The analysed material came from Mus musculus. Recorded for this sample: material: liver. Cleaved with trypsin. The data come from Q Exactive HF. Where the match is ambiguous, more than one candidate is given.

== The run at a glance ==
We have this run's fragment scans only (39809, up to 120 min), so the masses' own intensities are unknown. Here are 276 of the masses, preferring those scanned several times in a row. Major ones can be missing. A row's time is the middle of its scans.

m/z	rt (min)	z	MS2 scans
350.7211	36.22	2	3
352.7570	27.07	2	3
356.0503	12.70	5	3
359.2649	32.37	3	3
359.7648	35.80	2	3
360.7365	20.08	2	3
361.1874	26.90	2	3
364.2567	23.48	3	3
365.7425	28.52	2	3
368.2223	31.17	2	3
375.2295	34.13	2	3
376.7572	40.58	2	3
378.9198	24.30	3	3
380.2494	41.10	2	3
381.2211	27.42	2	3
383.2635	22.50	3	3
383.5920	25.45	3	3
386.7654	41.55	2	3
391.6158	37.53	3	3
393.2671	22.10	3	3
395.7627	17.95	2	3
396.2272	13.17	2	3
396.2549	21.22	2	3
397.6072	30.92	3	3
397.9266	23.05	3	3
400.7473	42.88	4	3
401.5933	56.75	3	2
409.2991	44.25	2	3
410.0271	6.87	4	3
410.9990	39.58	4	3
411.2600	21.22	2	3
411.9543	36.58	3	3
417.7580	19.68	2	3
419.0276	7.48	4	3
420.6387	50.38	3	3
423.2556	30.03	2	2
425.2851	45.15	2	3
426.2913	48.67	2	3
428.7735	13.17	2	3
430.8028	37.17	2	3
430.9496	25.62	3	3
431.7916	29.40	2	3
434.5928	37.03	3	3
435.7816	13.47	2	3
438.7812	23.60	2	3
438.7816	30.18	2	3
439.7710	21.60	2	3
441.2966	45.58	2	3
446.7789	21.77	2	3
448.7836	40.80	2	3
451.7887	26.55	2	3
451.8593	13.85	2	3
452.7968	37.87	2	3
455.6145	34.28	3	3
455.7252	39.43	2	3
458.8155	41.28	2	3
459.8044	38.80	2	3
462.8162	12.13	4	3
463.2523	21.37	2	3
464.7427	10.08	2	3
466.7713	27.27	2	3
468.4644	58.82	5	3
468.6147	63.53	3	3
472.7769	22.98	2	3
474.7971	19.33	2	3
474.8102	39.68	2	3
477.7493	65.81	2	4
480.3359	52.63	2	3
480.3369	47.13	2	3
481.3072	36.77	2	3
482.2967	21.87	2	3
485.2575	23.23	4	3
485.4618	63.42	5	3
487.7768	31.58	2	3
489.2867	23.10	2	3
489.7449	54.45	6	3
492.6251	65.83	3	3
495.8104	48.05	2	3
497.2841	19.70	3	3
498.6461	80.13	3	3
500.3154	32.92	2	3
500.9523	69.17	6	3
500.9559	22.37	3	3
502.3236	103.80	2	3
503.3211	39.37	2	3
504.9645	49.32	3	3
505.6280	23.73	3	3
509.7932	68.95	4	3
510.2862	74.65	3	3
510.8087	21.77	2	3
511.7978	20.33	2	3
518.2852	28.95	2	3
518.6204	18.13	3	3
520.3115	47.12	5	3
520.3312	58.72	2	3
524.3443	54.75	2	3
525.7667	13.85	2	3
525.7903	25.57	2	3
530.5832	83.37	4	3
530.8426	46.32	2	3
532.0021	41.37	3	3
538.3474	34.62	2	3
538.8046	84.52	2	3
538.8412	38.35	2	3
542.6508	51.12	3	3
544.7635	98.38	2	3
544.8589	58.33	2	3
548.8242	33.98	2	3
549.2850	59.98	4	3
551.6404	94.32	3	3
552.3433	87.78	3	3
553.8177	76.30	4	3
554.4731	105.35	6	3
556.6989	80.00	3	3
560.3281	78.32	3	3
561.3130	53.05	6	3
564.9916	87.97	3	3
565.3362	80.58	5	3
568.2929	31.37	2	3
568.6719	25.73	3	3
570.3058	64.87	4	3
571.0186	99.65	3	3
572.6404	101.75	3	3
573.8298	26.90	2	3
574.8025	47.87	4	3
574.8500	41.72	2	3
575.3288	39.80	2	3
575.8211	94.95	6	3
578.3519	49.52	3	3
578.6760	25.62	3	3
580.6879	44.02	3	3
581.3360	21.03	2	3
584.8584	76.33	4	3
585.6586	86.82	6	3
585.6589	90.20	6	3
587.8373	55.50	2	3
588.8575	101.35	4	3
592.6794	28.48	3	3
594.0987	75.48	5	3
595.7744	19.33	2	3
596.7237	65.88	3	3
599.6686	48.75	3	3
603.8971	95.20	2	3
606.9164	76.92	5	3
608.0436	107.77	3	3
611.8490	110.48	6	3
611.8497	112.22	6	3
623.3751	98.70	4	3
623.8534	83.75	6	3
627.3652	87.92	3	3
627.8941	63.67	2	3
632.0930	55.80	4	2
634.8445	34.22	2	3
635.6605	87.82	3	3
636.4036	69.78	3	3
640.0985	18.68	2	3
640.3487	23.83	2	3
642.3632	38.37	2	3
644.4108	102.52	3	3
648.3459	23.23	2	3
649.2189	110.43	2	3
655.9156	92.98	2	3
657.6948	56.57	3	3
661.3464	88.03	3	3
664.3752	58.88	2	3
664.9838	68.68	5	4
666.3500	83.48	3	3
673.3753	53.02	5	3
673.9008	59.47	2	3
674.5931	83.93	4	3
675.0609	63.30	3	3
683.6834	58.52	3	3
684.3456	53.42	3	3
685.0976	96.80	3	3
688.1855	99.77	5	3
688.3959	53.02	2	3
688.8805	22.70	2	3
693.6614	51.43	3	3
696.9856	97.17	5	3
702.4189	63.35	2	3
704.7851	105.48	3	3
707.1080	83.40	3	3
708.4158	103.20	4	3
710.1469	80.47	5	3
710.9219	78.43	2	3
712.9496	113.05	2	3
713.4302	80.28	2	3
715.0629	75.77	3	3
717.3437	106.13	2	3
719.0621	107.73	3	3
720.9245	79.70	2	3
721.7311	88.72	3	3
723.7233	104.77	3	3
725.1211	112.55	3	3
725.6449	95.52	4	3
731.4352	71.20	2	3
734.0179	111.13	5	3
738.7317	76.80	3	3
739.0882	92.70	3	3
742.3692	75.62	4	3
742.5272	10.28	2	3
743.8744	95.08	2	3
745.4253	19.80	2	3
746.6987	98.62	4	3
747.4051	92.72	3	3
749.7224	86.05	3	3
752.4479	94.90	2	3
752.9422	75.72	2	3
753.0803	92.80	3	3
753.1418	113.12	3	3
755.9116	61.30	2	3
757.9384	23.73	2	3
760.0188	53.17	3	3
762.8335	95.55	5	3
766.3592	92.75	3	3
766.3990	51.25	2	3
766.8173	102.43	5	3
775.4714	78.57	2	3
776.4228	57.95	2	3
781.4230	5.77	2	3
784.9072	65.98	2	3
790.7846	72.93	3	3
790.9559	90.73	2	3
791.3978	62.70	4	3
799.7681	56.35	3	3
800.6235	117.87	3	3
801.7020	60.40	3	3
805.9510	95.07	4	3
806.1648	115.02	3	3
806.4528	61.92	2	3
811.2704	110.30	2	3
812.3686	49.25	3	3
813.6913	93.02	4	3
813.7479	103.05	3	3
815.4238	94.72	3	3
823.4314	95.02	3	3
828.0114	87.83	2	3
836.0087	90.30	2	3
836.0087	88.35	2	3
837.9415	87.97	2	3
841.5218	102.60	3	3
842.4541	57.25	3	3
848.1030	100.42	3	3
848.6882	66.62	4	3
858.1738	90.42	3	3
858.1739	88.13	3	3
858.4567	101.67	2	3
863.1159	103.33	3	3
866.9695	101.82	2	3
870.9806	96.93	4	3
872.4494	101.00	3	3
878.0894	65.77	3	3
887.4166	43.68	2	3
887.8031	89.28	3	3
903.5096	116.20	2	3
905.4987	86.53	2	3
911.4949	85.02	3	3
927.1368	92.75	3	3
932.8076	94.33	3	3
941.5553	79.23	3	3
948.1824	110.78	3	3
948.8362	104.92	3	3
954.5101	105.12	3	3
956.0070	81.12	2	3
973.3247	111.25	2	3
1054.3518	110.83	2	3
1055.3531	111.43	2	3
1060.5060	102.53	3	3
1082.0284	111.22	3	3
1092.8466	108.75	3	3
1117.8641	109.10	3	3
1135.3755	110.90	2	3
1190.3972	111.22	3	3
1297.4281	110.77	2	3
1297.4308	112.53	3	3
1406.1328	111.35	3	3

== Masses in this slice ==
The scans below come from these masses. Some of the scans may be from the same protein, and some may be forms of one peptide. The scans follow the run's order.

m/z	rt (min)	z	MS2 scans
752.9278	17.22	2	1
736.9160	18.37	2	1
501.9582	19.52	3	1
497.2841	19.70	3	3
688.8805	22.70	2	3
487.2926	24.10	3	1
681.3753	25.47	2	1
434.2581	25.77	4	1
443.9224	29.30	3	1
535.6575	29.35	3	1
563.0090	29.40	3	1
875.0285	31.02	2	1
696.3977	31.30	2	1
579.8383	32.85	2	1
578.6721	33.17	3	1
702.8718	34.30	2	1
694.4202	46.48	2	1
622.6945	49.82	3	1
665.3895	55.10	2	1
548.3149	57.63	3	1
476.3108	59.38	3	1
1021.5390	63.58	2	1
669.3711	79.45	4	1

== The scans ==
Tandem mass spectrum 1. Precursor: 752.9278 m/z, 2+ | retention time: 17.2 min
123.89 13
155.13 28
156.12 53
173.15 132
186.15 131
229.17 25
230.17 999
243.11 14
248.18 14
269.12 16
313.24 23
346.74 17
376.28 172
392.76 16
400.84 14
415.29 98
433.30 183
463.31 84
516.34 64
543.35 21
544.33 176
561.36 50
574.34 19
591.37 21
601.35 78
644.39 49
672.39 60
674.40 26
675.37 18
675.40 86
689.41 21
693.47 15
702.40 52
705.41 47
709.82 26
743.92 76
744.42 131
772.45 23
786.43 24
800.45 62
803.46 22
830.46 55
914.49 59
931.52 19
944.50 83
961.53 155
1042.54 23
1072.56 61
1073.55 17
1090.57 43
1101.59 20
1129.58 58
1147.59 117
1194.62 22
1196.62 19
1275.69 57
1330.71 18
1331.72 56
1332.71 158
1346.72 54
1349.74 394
Interpreted peaks:
376.28,y1+
433.30,y2+
561.36,y3+
675.40,y4+
803.46,y5+
961.53,y7+
1090.57,y8+
1147.59,y9+
415.29,b2+
544.33,b3+
601.35,b4+
702.40,b5+
830.46,b6+
944.50,b7+
1072.56,b8+
1129.58,b9+
543.35,y3-H2O+
786.43,y5-NH3+
1073.55,y8-NH3+
516.34,a3+
674.40,a5+
1101.59,a9+
743.92,p-H2O++
744.42,p-NH3++
230.17,intact tag
Sequences that fit:
1. K[+229.1629]GEGTQNQGK[+229.1629] [strong]
Source protein: Ribosome-binding protein 1 (Rrbp1, Q99PL5)

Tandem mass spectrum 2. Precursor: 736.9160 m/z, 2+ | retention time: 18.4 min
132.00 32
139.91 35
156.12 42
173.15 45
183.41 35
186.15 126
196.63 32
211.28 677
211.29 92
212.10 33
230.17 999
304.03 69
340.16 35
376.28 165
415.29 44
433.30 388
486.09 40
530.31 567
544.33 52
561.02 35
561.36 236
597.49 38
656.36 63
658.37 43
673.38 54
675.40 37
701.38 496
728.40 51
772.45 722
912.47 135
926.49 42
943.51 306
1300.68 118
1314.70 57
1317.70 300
Interpreted peaks:
376.28,y1+
433.30,y2+
561.36,y3+
675.40,y4+
772.45,y5+
943.51,y7+
415.29,b2+
530.31,b3+
701.38,b5+
912.47,b7+
544.33,y3-NH3+
658.37,y4-NH3+
926.49,y7-NH3+
673.38,a5+
728.40,p-NH3++
212.10,internal NP
340.16,internal PNQ
230.17,intact tag
Sequences that fit:
1. [+229.1629]-KGDGNPNQGK[+229.1629] [weak]
2. K[+229.1629]GDGNPNQGK[+229.1629] [very weak]
The peaks do not settle the modification site.
Source protein: Ribosome-binding protein 1 (Rrbp1, Q99PL5)

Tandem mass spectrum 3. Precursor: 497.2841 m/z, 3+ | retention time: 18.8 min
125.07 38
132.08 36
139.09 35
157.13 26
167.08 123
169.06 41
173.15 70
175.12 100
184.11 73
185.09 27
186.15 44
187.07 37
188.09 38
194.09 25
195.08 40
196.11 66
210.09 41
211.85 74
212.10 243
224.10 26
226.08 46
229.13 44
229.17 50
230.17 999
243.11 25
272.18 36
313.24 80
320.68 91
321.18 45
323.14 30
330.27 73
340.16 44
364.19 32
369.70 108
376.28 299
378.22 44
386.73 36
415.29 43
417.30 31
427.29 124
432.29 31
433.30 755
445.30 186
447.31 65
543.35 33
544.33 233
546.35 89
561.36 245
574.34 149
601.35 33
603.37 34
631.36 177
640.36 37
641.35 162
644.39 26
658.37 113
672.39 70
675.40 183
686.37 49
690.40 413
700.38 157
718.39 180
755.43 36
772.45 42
Interpreted peaks:
376.28,y1+
433.30,y2+
561.36,y3+
675.40,y4+
772.45,y5+
386.73,y5++
445.30,b2+
574.34,b3+
631.36,b4+
718.39,b5+
415.29,y2-H2O+
543.35,y3-H2O+
544.33,y3-NH3+
658.37,y4-NH3+
755.43,y5-NH3+
378.22,y5-NH3++
427.29,b2-H2O+
700.38,b5-H2O+
330.27,a1+
417.30,a2+
546.35,a3+
603.37,a4+
690.40,a5+
167.08,internal SP-H2O
169.06,internal EG-H2O
184.11,internal PN-CO
185.09,internal SP
187.07,internal EG
212.10,internal PN
243.11,internal NQ
340.16,internal PNQ
230.17,intact tag
Sequences that fit:
1. K[+229.1629]SEGSPNQGK[+229.1629] [strong]
2. [+229.1629]-KSEGSPNQGK[+229.1629] [very weak]
The peaks do not settle the modification site.
Source protein: Ribosome-binding protein 1 (Rrbp1, Q99PL5)

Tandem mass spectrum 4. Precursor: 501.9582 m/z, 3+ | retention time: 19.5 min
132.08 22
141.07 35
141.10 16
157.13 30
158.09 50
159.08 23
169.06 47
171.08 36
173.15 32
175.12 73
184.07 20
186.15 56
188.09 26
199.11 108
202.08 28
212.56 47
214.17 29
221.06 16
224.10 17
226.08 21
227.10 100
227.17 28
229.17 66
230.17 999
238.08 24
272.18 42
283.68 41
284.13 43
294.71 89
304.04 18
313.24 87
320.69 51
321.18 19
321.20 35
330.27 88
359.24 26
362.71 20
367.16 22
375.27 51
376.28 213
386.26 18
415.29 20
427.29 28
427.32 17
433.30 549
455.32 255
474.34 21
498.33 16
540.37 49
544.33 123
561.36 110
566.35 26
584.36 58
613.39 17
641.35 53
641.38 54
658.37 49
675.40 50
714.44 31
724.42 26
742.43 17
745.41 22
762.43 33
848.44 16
Interpreted peaks:
376.28,y1+
433.30,y2+
561.36,y3+
675.40,y4+
762.43,y5+
455.32,b2+
584.36,b3+
641.38,b4+
321.20,b4++
742.43,b5+
415.29,y2-H2O+
544.33,y3-NH3+
658.37,y4-NH3+
745.41,y5-NH3+
566.35,b3-H2O+
283.68,b3-H2O++
724.42,b5-H2O+
362.71,b5-H2O++
330.27,a1+
427.32,a2+
613.39,a4+
714.44,a5+
141.07,internal GT-H2O
159.08,internal GT
184.07,internal SN-H2O
199.11,internal PE-CO
202.08,internal SN
227.10,internal PE
284.13,internal PEG
230.17,intact tag
Sequences that fit:
1. K[+229.1629]PEGTSNQGK[+229.1629] [strong]
Source protein: Ribosome-binding protein 1 (Rrbp1, Q99PL5)

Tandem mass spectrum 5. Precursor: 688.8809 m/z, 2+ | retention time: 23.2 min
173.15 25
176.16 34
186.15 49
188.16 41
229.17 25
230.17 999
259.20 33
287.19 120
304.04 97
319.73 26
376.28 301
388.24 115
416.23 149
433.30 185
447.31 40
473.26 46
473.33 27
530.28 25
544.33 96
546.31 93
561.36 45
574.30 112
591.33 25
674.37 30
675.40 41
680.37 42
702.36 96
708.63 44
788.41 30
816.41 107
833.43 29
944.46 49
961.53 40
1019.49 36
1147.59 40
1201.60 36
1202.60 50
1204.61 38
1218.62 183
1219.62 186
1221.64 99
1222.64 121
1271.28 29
Against scan 1, this peptide measures about 128.09 Da lighter. Shared peaks include scan 1's y1+, y2+, y3+, y4+ and y7+. Shifted by that mass: that scan's b2+ to 287.19 (b1+ here), b3+ to 416.23 (b2+ here), b4+ to 473.26 (b3+ here), b5+ to 574.30 (b4+ here), b6+ to 702.36 (b5+ here).
Interpreted peaks:
376.28,y1+
433.30,y2+
561.36,y3+
675.40,y4+
961.53,y7+
287.19,b1+
416.23,b2+
473.26,b3+
574.30,b4+
702.36,b5+
816.41,b6+
944.46,b7+
544.33,y3-NH3+
259.20,a1+
388.24,a2+
546.31,a4+
674.37,a5+
788.41,a6+
680.37,p-NH3++
230.17,intact tag
Sequences that fit:
1. [+229.1629]-GEGTQNQGK[+229.1629] [very strong]
Source protein: Ribosome-binding protein 1 (Rrbp1, Q99PL5)

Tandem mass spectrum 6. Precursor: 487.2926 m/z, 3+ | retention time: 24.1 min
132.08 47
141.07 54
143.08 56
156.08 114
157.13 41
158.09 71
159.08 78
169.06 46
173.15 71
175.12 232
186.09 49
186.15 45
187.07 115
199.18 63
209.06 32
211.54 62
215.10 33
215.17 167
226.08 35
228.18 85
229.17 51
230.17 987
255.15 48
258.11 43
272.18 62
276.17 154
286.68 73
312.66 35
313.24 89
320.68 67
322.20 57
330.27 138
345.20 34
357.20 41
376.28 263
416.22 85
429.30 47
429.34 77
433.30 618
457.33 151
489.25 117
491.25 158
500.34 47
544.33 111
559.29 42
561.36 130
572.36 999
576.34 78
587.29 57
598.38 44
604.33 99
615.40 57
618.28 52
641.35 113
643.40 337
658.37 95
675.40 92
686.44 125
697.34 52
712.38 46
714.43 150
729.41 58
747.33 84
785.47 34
Interpreted peaks:
376.28,y1+
433.30,y2+
561.36,y3+
675.40,y4+
457.33,b2+
572.36,b3+
286.68,b3++
643.40,b4+
322.20,b4++
714.43,b5+
785.47,b6+
544.33,y3-NH3+
658.37,y4-NH3+
729.41,y5-NH3+
330.27,a1+
429.34,a2+
615.40,a4+
686.44,a5+
143.08,internal AA
158.09,internal AN-CO
159.08,internal DA-CO
186.09,internal AN
187.07,internal DA
215.10,internal VD
258.11,internal DAA
230.17,intact tag
Sequences that fit:
1. K[+229.1629]VDAAANQGK[+229.1629] [strong]
2. [+229.1629]-KVDAAANQGK[+229.1629] [very weak]
The peaks do not settle the modification site.
Source protein: Ribosome-binding protein 1 (Rrbp1, Q99PL5)

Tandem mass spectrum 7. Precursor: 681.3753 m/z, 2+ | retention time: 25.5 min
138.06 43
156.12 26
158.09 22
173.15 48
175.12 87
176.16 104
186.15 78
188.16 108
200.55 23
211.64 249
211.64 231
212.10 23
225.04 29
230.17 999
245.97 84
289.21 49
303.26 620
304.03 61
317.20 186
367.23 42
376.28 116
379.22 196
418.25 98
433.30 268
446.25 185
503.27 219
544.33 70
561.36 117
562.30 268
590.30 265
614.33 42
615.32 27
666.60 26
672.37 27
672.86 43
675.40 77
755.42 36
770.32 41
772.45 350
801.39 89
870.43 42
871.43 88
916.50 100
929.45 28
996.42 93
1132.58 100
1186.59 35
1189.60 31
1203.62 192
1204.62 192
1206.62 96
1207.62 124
Relative to scan 3, this peptide measures about 128.09 Da lighter. Recurring here: scan 3's y1+, y2+, y3+, y4+ and y5+. Shifted by that mass: scan 3's b2+ to 317.20 (b1+ here), b3+ to 446.25 (b2+ here), b4+ to 503.27 (b3+ here), b5+ to 590.30 (b4+ here).
Interpreted peaks:
376.28,y1+
433.30,y2+
561.36,y3+
675.40,y4+
772.45,y5+
916.50,y7+
317.20,b1+
446.25,b2+
503.27,b3+
590.30,b4+
801.39,b6+
929.45,b7+
544.33,y3-NH3+
755.42,y5-NH3+
289.21,a1+
418.25,a2+
562.30,a4+
672.37,p-H2O++
672.86,p-NH3++
230.17,intact tag
Sequences that fit:
1. [+229.1629]-SEGSPNQGK[+229.1629] [very strong]
Source protein: Ribosome-binding protein 1 (Rrbp1, Q99PL5)

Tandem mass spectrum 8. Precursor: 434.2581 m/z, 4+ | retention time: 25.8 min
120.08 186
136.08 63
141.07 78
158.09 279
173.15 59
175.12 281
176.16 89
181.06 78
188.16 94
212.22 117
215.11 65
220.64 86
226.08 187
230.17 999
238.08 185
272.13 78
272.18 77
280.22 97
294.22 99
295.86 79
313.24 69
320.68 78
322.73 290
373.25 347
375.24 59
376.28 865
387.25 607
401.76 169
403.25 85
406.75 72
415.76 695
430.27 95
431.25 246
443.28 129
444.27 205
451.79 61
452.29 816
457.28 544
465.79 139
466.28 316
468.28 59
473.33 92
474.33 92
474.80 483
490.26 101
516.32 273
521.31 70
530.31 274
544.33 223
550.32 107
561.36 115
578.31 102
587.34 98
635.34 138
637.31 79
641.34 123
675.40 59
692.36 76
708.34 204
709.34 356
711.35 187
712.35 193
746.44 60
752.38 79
Relative to scan 1, this peptide measures about 229.16 Da heavier. The peaks in common include that scan's y1+, y3+ and y4+.
Interpreted peaks:
376.28,y1+
561.36,y3+
675.40,y4+
294.22,b1++
322.73,b2++
387.25,b3++
415.76,b4++
466.28,b5++
530.31,b6++
587.34,b7++
544.33,y3-NH3+
406.75,b4-H2O++
457.28,b5-H2O++
521.31,b6-H2O++
230.17,intact tag
Sequences that fit:
1. [+229.1629]-K[+229.1629]GEGTQNQGK[+229.1629] [very strong]
Source protein: Ribosome-binding protein 1 (Rrbp1, Q99PL5)

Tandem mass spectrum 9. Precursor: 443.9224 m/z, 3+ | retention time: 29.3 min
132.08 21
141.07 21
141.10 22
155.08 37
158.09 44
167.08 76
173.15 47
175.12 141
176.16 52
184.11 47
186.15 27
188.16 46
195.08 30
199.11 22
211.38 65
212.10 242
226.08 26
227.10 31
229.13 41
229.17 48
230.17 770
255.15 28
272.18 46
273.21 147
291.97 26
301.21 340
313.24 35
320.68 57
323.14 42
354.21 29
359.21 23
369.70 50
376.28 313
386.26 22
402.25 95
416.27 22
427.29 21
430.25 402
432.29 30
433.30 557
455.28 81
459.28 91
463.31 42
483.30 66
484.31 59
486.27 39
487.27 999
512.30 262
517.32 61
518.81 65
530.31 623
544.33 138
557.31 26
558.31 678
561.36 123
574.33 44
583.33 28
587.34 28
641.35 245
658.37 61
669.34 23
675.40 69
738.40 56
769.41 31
Interpreted peaks:
376.28,y1+
433.30,y2+
561.36,y3+
675.40,y4+
301.21,b1+
430.25,b2+
487.27,b3+
558.31,b4+
769.41,b6+
416.27,y2-NH3+
544.33,y3-NH3+
658.37,y4-NH3+
273.21,a1+
402.25,a2+
459.28,a3+
530.31,a4+
184.11,internal PN-CO
212.10,internal PN
230.17,intact tag
Sequences that fit:
1. [+229.1629]-AEGAPNQGK[+229.1629] [very strong]
Source protein: Ribosome-binding protein 1 (Rrbp1, Q99PL5)

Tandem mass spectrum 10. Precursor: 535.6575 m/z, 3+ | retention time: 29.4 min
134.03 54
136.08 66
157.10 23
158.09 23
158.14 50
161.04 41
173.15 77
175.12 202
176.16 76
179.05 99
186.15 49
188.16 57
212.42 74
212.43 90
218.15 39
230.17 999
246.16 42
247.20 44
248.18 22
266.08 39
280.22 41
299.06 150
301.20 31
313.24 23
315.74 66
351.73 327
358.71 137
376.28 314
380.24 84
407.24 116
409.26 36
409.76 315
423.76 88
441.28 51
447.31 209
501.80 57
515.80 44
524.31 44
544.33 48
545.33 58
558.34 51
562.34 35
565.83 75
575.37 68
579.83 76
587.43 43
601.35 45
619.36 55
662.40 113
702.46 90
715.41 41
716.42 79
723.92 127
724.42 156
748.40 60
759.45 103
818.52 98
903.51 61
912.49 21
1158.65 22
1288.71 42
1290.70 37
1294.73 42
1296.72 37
Interpreted peaks:
376.28,y1+
447.31,y2+
575.37,y3+
662.40,y4+
759.45,y5+
903.51,y7+
587.43,b1+
702.46,b2+
351.73,b2++
380.24,b3++
423.76,b4++
515.80,b6++
1158.65,b7+
579.83,b7++
558.34,y3-NH3+
230.17,intact tag
Sequences that fit:
1. [+229.1629]-K[+229.1629]DGSPSQAK[+229.1629] [very strong]
Source protein: Ribosome-binding protein 1 (Rrbp1, Q99PL5)

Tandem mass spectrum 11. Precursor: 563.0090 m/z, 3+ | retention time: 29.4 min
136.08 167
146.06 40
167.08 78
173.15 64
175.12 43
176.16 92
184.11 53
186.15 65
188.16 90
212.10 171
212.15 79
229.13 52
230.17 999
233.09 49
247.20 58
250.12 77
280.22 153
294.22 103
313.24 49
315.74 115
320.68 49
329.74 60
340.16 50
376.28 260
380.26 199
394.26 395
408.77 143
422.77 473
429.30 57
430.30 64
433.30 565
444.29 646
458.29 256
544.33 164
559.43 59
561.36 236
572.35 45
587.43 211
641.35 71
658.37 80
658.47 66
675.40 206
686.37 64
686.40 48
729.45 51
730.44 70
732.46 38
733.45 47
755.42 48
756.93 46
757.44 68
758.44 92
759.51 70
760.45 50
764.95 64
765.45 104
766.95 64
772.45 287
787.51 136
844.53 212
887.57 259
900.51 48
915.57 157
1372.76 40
Against scan 9, the neutral mass is about 357.26 Da heavier. The peaks in common include scan 9's y1+, y2+, y3+ and y4+. Shifted by that mass: scan 9's b1+ to 658.47 (b2+ here), b2+ to 787.51 (b3+ here), b3+ to 844.53 (b4+ here), b4+ to 915.57 (b5+ here).
Interpreted peaks:
376.28,y1+
433.30,y2+
561.36,y3+
675.40,y4+
772.45,y5+
900.51,y7+
587.43,b1+
294.22,b1++
658.47,b2+
329.74,b2++
787.51,b3+
394.26,b3++
844.53,b4+
422.77,b4++
915.57,b5+
458.29,b5++
544.33,y3-NH3+
658.37,y4-NH3+
755.42,y5-NH3+
559.43,a1+
759.51,a3+
887.57,a5+
184.11,internal PN-CO
212.10,internal PN
340.16,internal PNQ
230.17,intact tag
Sequences that fit:
1. [+229.1629]-K[+229.1629]AEGAPNQGK[+229.1629] [very strong]
Source protein: Ribosome-binding protein 1 (Rrbp1, Q99PL5)

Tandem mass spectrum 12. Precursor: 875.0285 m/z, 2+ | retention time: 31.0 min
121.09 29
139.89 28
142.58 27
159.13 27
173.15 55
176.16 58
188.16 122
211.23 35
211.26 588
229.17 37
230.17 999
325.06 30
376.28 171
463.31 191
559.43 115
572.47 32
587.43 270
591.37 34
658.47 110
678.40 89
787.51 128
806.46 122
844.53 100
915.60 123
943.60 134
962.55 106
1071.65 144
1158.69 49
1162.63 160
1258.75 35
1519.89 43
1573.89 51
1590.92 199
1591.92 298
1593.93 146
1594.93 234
Interpreted peaks:
376.28,y1+
463.31,y2+
591.37,y3+
678.40,y4+
806.46,y5+
962.55,y7+
1162.63,y9+
587.43,b1+
658.47,b2+
787.51,b3+
844.53,b4+
943.60,b5+
1071.65,b6+
1158.69,b7+
559.43,a1+
915.60,a5+
230.17,intact tag
Sequences that fit:
1. [+229.1629]-K[+229.1629]AEGVQSQSK[+229.1629] [very strong]
Source protein: Ribosome-binding protein 1 (Rrbp1, Q99PL5)

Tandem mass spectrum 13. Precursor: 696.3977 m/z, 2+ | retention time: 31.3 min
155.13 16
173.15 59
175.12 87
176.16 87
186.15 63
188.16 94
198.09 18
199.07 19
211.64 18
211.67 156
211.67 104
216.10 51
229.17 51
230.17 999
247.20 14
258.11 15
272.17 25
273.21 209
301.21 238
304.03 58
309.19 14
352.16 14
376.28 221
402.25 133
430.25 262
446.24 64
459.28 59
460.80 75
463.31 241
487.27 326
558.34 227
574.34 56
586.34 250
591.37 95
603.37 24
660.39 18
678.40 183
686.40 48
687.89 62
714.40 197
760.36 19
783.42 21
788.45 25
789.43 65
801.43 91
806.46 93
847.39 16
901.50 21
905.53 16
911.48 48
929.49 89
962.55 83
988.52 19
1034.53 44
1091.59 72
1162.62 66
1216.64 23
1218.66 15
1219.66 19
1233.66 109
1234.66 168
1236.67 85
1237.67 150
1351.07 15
Relative to scan 12, the neutral mass is about 357.26 Da lighter. Shared peaks include that scan's y1+, y2+, y3+, y4+, y5+ and y7+. Shifted by that mass: that scan's b2+ to 301.21 (b1+ here), b3+ to 430.25 (b2+ here), b4+ to 487.27 (b3+ here), b5+ to 586.34 (b4+ here), b6+ to 714.40 (b5+ here).
Interpreted peaks:
376.28,y1+
463.31,y2+
591.37,y3+
678.40,y4+
806.46,y5+
905.53,y6+
962.55,y7+
1091.59,y8+
301.21,b1+
430.25,b2+
487.27,b3+
586.34,b4+
714.40,b5+
801.43,b6+
929.49,b7+
574.34,y3-NH3+
660.39,y4-H2O+
788.45,y5-H2O+
789.43,y5-NH3+
783.42,b6-H2O+
911.48,b7-H2O+
273.21,a1+
402.25,a2+
459.28,a3+
558.34,a4+
686.40,a5+
901.50,a7+
687.89,p-NH3++
198.09,internal QS-H2O
216.10,internal QS
230.17,intact tag
Sequences that fit:
1. [+229.1629]-AEGVQSQSK[+229.1629] [very strong]
Source protein: Ribosome-binding protein 1 (Rrbp1, Q99PL5)

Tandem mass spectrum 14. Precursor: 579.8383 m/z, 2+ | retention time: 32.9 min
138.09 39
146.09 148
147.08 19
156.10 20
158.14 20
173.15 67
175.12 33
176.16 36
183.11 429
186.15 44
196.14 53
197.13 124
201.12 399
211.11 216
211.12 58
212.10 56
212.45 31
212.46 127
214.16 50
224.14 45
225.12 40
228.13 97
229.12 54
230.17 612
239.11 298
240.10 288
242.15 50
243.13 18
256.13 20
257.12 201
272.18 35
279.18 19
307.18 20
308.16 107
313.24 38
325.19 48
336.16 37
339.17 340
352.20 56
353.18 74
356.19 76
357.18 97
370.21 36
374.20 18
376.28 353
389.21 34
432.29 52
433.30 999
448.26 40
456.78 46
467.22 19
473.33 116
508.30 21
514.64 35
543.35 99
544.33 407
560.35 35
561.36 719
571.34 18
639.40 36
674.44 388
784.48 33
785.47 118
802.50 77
Interpreted peaks:
376.28,y1+
433.30,y2+
561.36,y3+
674.44,y4+
802.50,y5+
229.12,b2+
357.18,b3+
543.35,y3-H2O+
544.33,y3-NH3+
785.47,y5-NH3+
211.11,b2-H2O+
339.17,b3-H2O+
467.22,b4-H2O+
201.12,a2+
214.16,internal QL-CO
228.13,internal VQ
242.15,internal QL
257.12,internal QQ
356.19,internal VQQ
370.21,internal QQL
230.17,intact tag
Sequences that fit:
1. EVQQLQGK[+229.1629] [very strong]
Source protein: Ribosome-binding protein 1 (Rrbp1, Q99PL5)

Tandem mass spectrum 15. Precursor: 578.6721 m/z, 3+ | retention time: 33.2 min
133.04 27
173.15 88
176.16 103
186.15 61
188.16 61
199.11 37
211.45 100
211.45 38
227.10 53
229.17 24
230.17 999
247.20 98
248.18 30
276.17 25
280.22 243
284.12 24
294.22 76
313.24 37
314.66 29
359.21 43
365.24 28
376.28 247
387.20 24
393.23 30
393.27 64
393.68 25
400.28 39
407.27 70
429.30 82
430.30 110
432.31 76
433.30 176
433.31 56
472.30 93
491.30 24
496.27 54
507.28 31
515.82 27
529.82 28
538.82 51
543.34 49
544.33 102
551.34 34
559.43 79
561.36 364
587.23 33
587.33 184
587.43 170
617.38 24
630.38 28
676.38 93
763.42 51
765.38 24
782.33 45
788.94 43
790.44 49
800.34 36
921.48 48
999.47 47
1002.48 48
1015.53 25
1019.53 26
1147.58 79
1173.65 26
Compared with scan 4, the neutral mass is about 230.14 Da heavier. The peaks in common include that scan's y1+, y2+ and y3+.
Interpreted peaks:
376.28,y1+
433.30,y2+
561.36,y3+
676.38,y4+
763.42,y5+
921.48,y7+
1147.58,y9+
587.43,b1+
294.22,b1++
407.27,b3++
529.82,b6++
1173.65,b7+
587.33,b7++
543.34,y3-H2O+
544.33,y3-NH3+
559.43,a1+
284.12,internal PEG
587.23,internal PEGTSN[+0.9840]
230.17,intact tag
Sequences that fit:
1. [+229.1629]-K[+229.1629]PEGTSN[+0.9840]QGK[+229.1629] [very strong]
Source protein: Ribosome-binding protein 1 (Rrbp1, Q99PL5)

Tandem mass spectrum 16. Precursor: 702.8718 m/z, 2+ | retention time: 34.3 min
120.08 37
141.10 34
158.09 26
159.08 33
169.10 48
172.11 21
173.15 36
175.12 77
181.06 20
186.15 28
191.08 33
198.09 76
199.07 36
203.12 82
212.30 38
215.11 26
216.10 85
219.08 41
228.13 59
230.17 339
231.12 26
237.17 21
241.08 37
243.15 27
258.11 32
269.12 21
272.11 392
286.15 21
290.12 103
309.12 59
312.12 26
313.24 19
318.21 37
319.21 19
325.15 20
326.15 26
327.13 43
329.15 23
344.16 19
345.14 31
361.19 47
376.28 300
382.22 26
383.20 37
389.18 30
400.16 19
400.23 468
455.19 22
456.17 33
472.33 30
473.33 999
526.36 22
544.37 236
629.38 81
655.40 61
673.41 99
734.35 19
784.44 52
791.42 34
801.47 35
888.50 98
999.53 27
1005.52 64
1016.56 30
Interpreted peaks:
376.28,y1+
473.33,y2+
544.37,y3+
673.41,y4+
801.47,y5+
888.50,y6+
1016.56,y7+
159.08,b2+
290.12,b3+
389.18,b4+
526.36,y3-H2O+
655.40,y4-H2O+
784.44,y5-NH3+
999.53,y7-NH3+
272.11,b3-H2O+
361.19,a4+
141.10,internal AP-CO
169.10,internal AP
191.08,internal SM-CO
198.09,internal QS-H2O
203.12,internal MV-CO
216.10,internal QS
219.08,internal SM
228.13,internal VQ
231.12,internal MV
258.11,internal QE
326.15,internal QSQ-H2O
327.13,internal SQE-H2O
329.15,internal QEA
344.16,internal QSQ
345.14,internal SQE
230.17,intact tag
Sequences that fit:
1. ASMVQSQEAPK[+229.1629] [very strong]
Source protein: Ribosome-binding protein 1 (Rrbp1, Q99PL5)

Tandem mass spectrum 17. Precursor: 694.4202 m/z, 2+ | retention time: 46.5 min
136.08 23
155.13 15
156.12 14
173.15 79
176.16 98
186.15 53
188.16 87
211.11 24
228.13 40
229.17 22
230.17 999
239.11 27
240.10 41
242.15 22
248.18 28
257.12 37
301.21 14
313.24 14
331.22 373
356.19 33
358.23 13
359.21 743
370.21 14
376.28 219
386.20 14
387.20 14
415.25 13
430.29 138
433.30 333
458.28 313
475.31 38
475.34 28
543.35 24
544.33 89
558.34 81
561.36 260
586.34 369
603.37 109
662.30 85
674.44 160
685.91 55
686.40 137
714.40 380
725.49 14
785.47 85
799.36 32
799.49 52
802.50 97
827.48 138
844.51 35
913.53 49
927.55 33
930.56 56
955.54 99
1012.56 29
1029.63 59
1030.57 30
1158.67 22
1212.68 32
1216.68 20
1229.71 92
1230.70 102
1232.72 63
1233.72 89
Against scan 14, the neutral mass is about 229.16 Da heavier. Shared peaks include scan 14's y1+, y2+, y3+, y4+ and y5+. Shifted by that mass: that scan's b2+ to 458.28, b3+ to 586.34.
Interpreted peaks:
376.28,y1+
433.30,y2+
561.36,y3+
674.44,y4+
802.50,y5+
930.56,y6+
1029.63,y7+
359.21,b1+
458.28,b2+
586.34,b3+
714.40,b4+
827.48,b5+
955.54,b6+
1012.56,b7+
543.35,y3-H2O+
544.33,y3-NH3+
785.47,y5-NH3+
913.53,y6-NH3+
331.22,a1+
430.29,a2+
558.34,a3+
686.40,a4+
799.49,a5+
927.55,a6+
685.91,p-NH3++
228.13,internal VQ
242.15,internal QL
257.12,internal QQ
356.19,internal VQQ
370.21,internal QQL
230.17,intact tag
Sequences that fit:
1. [+229.1629]-EVQQLQGK[+229.1629] [very strong]
Source protein: Ribosome-binding protein 1 (Rrbp1, Q99PL5)

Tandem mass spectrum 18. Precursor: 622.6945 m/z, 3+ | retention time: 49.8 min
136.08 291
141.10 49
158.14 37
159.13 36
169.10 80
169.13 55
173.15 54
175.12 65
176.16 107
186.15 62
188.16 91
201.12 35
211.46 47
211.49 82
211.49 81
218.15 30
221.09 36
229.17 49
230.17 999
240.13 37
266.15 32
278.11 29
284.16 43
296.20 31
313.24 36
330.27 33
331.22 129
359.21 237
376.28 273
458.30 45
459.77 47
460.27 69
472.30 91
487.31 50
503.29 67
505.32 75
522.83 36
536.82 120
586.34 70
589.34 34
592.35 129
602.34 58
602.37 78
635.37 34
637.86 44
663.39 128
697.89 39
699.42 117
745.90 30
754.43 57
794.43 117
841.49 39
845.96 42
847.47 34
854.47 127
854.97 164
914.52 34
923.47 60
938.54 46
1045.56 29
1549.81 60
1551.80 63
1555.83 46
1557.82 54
Interpreted peaks:
376.28,y1+
505.32,y2+
592.35,y3+
663.39,y4+
794.43,y5+
923.47,y6+
697.89,y8++
754.43,y9++
503.29,y9+++
359.21,b1+
472.30,b2+
586.34,b3+
536.82,b5++
602.34,b6++
637.86,b7++
745.90,b9++
487.31,y2-H2O+
331.22,a1+
230.17,intact tag
Sequences that fit:
1. [+229.1629]-ELNK[+229.1629]EMASEK[+229.1629] [very strong]
Source protein: Ribosome-binding protein 1 (Rrbp1, Q99PL5)

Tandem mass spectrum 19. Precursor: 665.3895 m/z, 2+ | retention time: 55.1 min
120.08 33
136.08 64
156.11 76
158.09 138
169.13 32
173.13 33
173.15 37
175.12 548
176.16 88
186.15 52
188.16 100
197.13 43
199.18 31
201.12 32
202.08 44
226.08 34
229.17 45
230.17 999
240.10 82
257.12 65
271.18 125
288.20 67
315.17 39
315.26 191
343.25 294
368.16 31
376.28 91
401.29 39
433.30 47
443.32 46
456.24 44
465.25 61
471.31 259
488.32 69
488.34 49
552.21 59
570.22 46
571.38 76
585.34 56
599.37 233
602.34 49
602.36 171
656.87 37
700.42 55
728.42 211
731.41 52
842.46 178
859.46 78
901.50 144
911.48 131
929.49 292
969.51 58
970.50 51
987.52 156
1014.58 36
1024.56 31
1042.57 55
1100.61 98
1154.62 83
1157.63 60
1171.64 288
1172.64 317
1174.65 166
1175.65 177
Interpreted peaks:
175.12,y1+
288.20,y2+
401.29,y3+
488.32,y4+
602.36,y5+
731.41,y6+
859.46,y7+
987.52,y8+
343.25,b1+
471.31,b2+
599.37,b3+
728.42,b4+
842.46,b5+
929.49,b6+
1042.57,b7+
158.09,y1-NH3+
271.18,y2-NH3+
585.34,y5-NH3+
969.51,y8-H2O+
970.50,y8-NH3+
911.48,b6-H2O+
1024.56,b7-H2O+
315.26,a1+
443.32,a2+
571.38,a3+
700.42,a4+
901.50,a6+
1014.58,a7+
656.87,p-NH3++
173.13,internal SI-CO
201.12,internal SI
202.08,internal NS
257.12,internal QQ
315.17,internal NSI
230.17,intact tag
Sequences that fit:
1. [+229.1629]-LQQENSILR [very strong]
Source protein: Ribosome-binding protein 1 (Rrbp1, Q99PL5)

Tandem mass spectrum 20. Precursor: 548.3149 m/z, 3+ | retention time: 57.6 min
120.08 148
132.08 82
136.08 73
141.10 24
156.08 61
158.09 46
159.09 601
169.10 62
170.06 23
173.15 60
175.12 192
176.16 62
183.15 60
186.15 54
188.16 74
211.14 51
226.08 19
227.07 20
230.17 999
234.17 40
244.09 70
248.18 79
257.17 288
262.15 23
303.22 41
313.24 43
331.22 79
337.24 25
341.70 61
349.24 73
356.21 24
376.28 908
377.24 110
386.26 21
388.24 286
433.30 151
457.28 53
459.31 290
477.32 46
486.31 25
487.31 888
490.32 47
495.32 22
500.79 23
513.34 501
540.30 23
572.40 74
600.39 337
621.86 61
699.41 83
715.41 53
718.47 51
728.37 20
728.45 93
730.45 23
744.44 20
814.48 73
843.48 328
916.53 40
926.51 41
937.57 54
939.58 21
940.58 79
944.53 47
Interpreted peaks:
376.28,y1+
513.34,y2+
257.17,y2++
699.41,y3+
331.22,b1+
388.24,b2+
487.31,b3+
600.39,b4+
728.45,b5+
843.48,b6+
944.53,b7+
495.32,y2-H2O+
341.70,y3-NH3++
926.51,b7-H2O+
303.22,a1+
459.31,a3+
572.40,a4+
916.53,a7+
244.09,internal QD
159.09,imm W
230.17,intact tag
Sequences that fit:
1. [+229.1629]-TGVIQDTWHK[+229.1629] [very strong]
Source protein: Ribosome-binding protein 1 (Rrbp1, Q99PL5)

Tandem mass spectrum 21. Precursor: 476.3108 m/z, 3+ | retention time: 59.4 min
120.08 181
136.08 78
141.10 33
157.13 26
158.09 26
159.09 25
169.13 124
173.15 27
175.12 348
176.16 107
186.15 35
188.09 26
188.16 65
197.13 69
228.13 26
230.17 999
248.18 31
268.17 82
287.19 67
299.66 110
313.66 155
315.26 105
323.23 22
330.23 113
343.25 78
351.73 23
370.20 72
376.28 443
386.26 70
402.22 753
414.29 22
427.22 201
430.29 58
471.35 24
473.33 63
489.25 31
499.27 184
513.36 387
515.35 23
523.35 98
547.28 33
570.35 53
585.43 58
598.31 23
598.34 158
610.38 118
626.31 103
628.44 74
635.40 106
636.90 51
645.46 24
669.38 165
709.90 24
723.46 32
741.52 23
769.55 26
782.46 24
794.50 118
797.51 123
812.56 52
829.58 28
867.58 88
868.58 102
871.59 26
Interpreted peaks:
175.12,y1+
645.46,y3+
323.23,y3++
829.58,y5+
513.36,y7++
287.19,b1+
402.22,b2+
499.27,b3+
598.34,b4+
669.38,b5+
782.46,b6+
158.09,y1-NH3+
515.35,y2-NH3+
628.44,y3-NH3+
741.52,y4-NH3+
812.56,y5-NH3+
570.35,a4+
268.17,internal PVA
230.17,intact tag
Sequences that fit:
1. [+229.1629]-GDPVAILK[+229.1629]R [very strong]
Source protein: Ribosome-binding protein 1 (Rrbp1, Q99PL5)

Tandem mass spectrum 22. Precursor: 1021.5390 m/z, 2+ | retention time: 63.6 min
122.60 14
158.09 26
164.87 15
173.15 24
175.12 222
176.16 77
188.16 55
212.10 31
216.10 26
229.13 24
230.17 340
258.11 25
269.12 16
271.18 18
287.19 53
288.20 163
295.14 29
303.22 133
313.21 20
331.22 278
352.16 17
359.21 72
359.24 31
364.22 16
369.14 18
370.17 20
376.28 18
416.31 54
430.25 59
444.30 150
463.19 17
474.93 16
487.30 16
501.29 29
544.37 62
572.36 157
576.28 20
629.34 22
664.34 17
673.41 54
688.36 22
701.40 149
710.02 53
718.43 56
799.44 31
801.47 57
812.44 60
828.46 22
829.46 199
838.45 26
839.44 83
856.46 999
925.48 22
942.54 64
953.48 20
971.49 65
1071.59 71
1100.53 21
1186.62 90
Interpreted peaks:
175.12,y1+
359.24,y3+
487.30,y4+
799.44,y7+
856.46,y8+
971.49,y9+
1100.53,y10+
331.22,b1+
444.30,b2+
572.36,b3+
701.40,b4+
829.46,b5+
942.54,b6+
1071.59,b7+
1186.62,b8+
158.09,y1-NH3+
229.13,y2-NH3+
838.45,y8-H2O+
839.44,y8-NH3+
953.48,y9-H2O+
812.44,b5-NH3+
303.22,a1+
416.31,a2+
544.37,a3+
673.41,a4+
801.47,a5+
212.10,internal PN
216.10,internal NT
258.11,internal QE
269.12,internal GPN
370.17,internal GPNT
230.17,intact tag
Sequences that fit:
1. [+229.1629]-TLQEQLEN[+0.9840]GPNTQLAR [very strong]
Source protein: Ribosome-binding protein 1 (Rrbp1, Q99PL5)

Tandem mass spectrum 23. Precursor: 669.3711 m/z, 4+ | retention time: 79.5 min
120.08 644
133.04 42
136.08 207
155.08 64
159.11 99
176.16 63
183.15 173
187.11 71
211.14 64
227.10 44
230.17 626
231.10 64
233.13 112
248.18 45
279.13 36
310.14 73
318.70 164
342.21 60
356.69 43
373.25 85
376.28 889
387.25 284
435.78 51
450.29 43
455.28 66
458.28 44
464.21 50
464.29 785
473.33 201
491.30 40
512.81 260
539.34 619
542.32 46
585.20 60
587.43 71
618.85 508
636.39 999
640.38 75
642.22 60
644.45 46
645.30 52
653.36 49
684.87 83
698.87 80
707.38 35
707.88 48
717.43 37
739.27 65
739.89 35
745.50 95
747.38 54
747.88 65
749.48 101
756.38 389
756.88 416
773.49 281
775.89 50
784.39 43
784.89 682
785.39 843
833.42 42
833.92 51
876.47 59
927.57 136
Interpreted peaks:
376.28,y1+
539.34,y2+
636.39,y3+
318.70,y3++
749.48,y4+
587.43,b1+
644.45,b2+
773.49,b3+
387.25,b3++
435.78,b4++
927.57,b5+
464.29,b5++
512.81,b6++
618.85,b8++
698.87,b9++
756.38,b10++
784.89,b11++
833.42,b12++
455.28,b5-H2O++
747.38,b10-H2O++
775.89,b11-H2O++
745.50,a3+
155.08,internal PG
183.15,internal PL-CO
211.14,internal PL
227.10,internal EP
310.14,internal PPD
464.21,internal PGPPD
585.20,internal PPDC[+57.0215]D
642.22,internal PPDC[+57.0215]DG
120.08,imm F
133.04,imm C(cam)
136.08,imm Y
230.17,intact tag
747.88,b10-H2O++ M+1
756.88,b10++ M+1
785.39,b11++ M+1
833.92,b12++ M+1
Sequences that fit:
1. [+229.1629]-K[+229.1629]GEPGPPDC[+57.0215]DGPLFLPYK[+229.1629] [very strong]
Source protein: Ribosome-binding protein 1 (Rrbp1, Q99PL5)

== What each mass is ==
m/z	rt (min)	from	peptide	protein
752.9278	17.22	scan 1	K[+229.1629]GEGTQNQGK[+229.1629]	Rrbp1
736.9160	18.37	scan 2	[+229.1629]-KGDGNPNQGK[+229.1629] (site uncertain)	Rrbp1
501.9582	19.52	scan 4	K[+229.1629]PEGTSNQGK[+229.1629]	Rrbp1
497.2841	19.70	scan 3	K[+229.1629]SEGSPNQGK[+229.1629] (site uncertain)	Rrbp1
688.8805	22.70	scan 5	[+229.1629]-GEGTQNQGK[+229.1629]	Rrbp1
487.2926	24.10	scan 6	K[+229.1629]VDAAANQGK[+229.1629] (site uncertain)	Rrbp1
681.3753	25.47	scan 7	[+229.1629]-SEGSPNQGK[+229.1629]	Rrbp1
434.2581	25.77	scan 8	[+229.1629]-K[+229.1629]GEGTQNQGK[+229.1629]	Rrbp1
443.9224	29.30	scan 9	[+229.1629]-AEGAPNQGK[+229.1629]	Rrbp1
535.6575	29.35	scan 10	[+229.1629]-K[+229.1629]DGSPSQAK[+229.1629]	Rrbp1
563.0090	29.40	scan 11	[+229.1629]-K[+229.1629]AEGAPNQGK[+229.1629]	Rrbp1
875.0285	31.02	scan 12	[+229.1629]-K[+229.1629]AEGVQSQSK[+229.1629]	Rrbp1
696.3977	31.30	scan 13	[+229.1629]-AEGVQSQSK[+229.1629]	Rrbp1
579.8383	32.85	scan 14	EVQQLQGK[+229.1629]	Rrbp1
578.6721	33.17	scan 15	[+229.1629]-K[+229.1629]PEGTSN[+0.9840]QGK[+229.1629]	Rrbp1
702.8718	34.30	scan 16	ASMVQSQEAPK[+229.1629]	Rrbp1
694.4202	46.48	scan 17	[+229.1629]-EVQQLQGK[+229.1629]	Rrbp1
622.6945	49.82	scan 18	[+229.1629]-ELNK[+229.1629]EMASEK[+229.1629]	Rrbp1
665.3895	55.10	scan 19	[+229.1629]-LQQENSILR	Rrbp1
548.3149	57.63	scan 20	[+229.1629]-TGVIQDTWHK[+229.1629]	Rrbp1
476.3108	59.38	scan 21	[+229.1629]-GDPVAILK[+229.1629]R	Rrbp1
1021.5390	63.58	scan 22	[+229.1629]-TLQEQLEN[+0.9840]GPNTQLAR	Rrbp1
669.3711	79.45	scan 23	[+229.1629]-K[+229.1629]GEPGPPDC[+57.0215]DGPLFLPYK[+229.1629]	Rrbp1

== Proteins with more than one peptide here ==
- Scans 1, 2, 3, 4, 5, 6, 7, 8, 9, 10, 11, 12, 13, 14, 15, 16, 17, 18, 19, 20, 21, 22 and 23: 20 peptides of Ribosome-binding protein 1 (Rrbp1, Q99PL5). These scans cover residues 441-450, 702-731, 762-781, 783-801, 813-823, 837-854, 881-890, 895-903, 928-937, 975-982 and 985-1009 of its 1605 residues.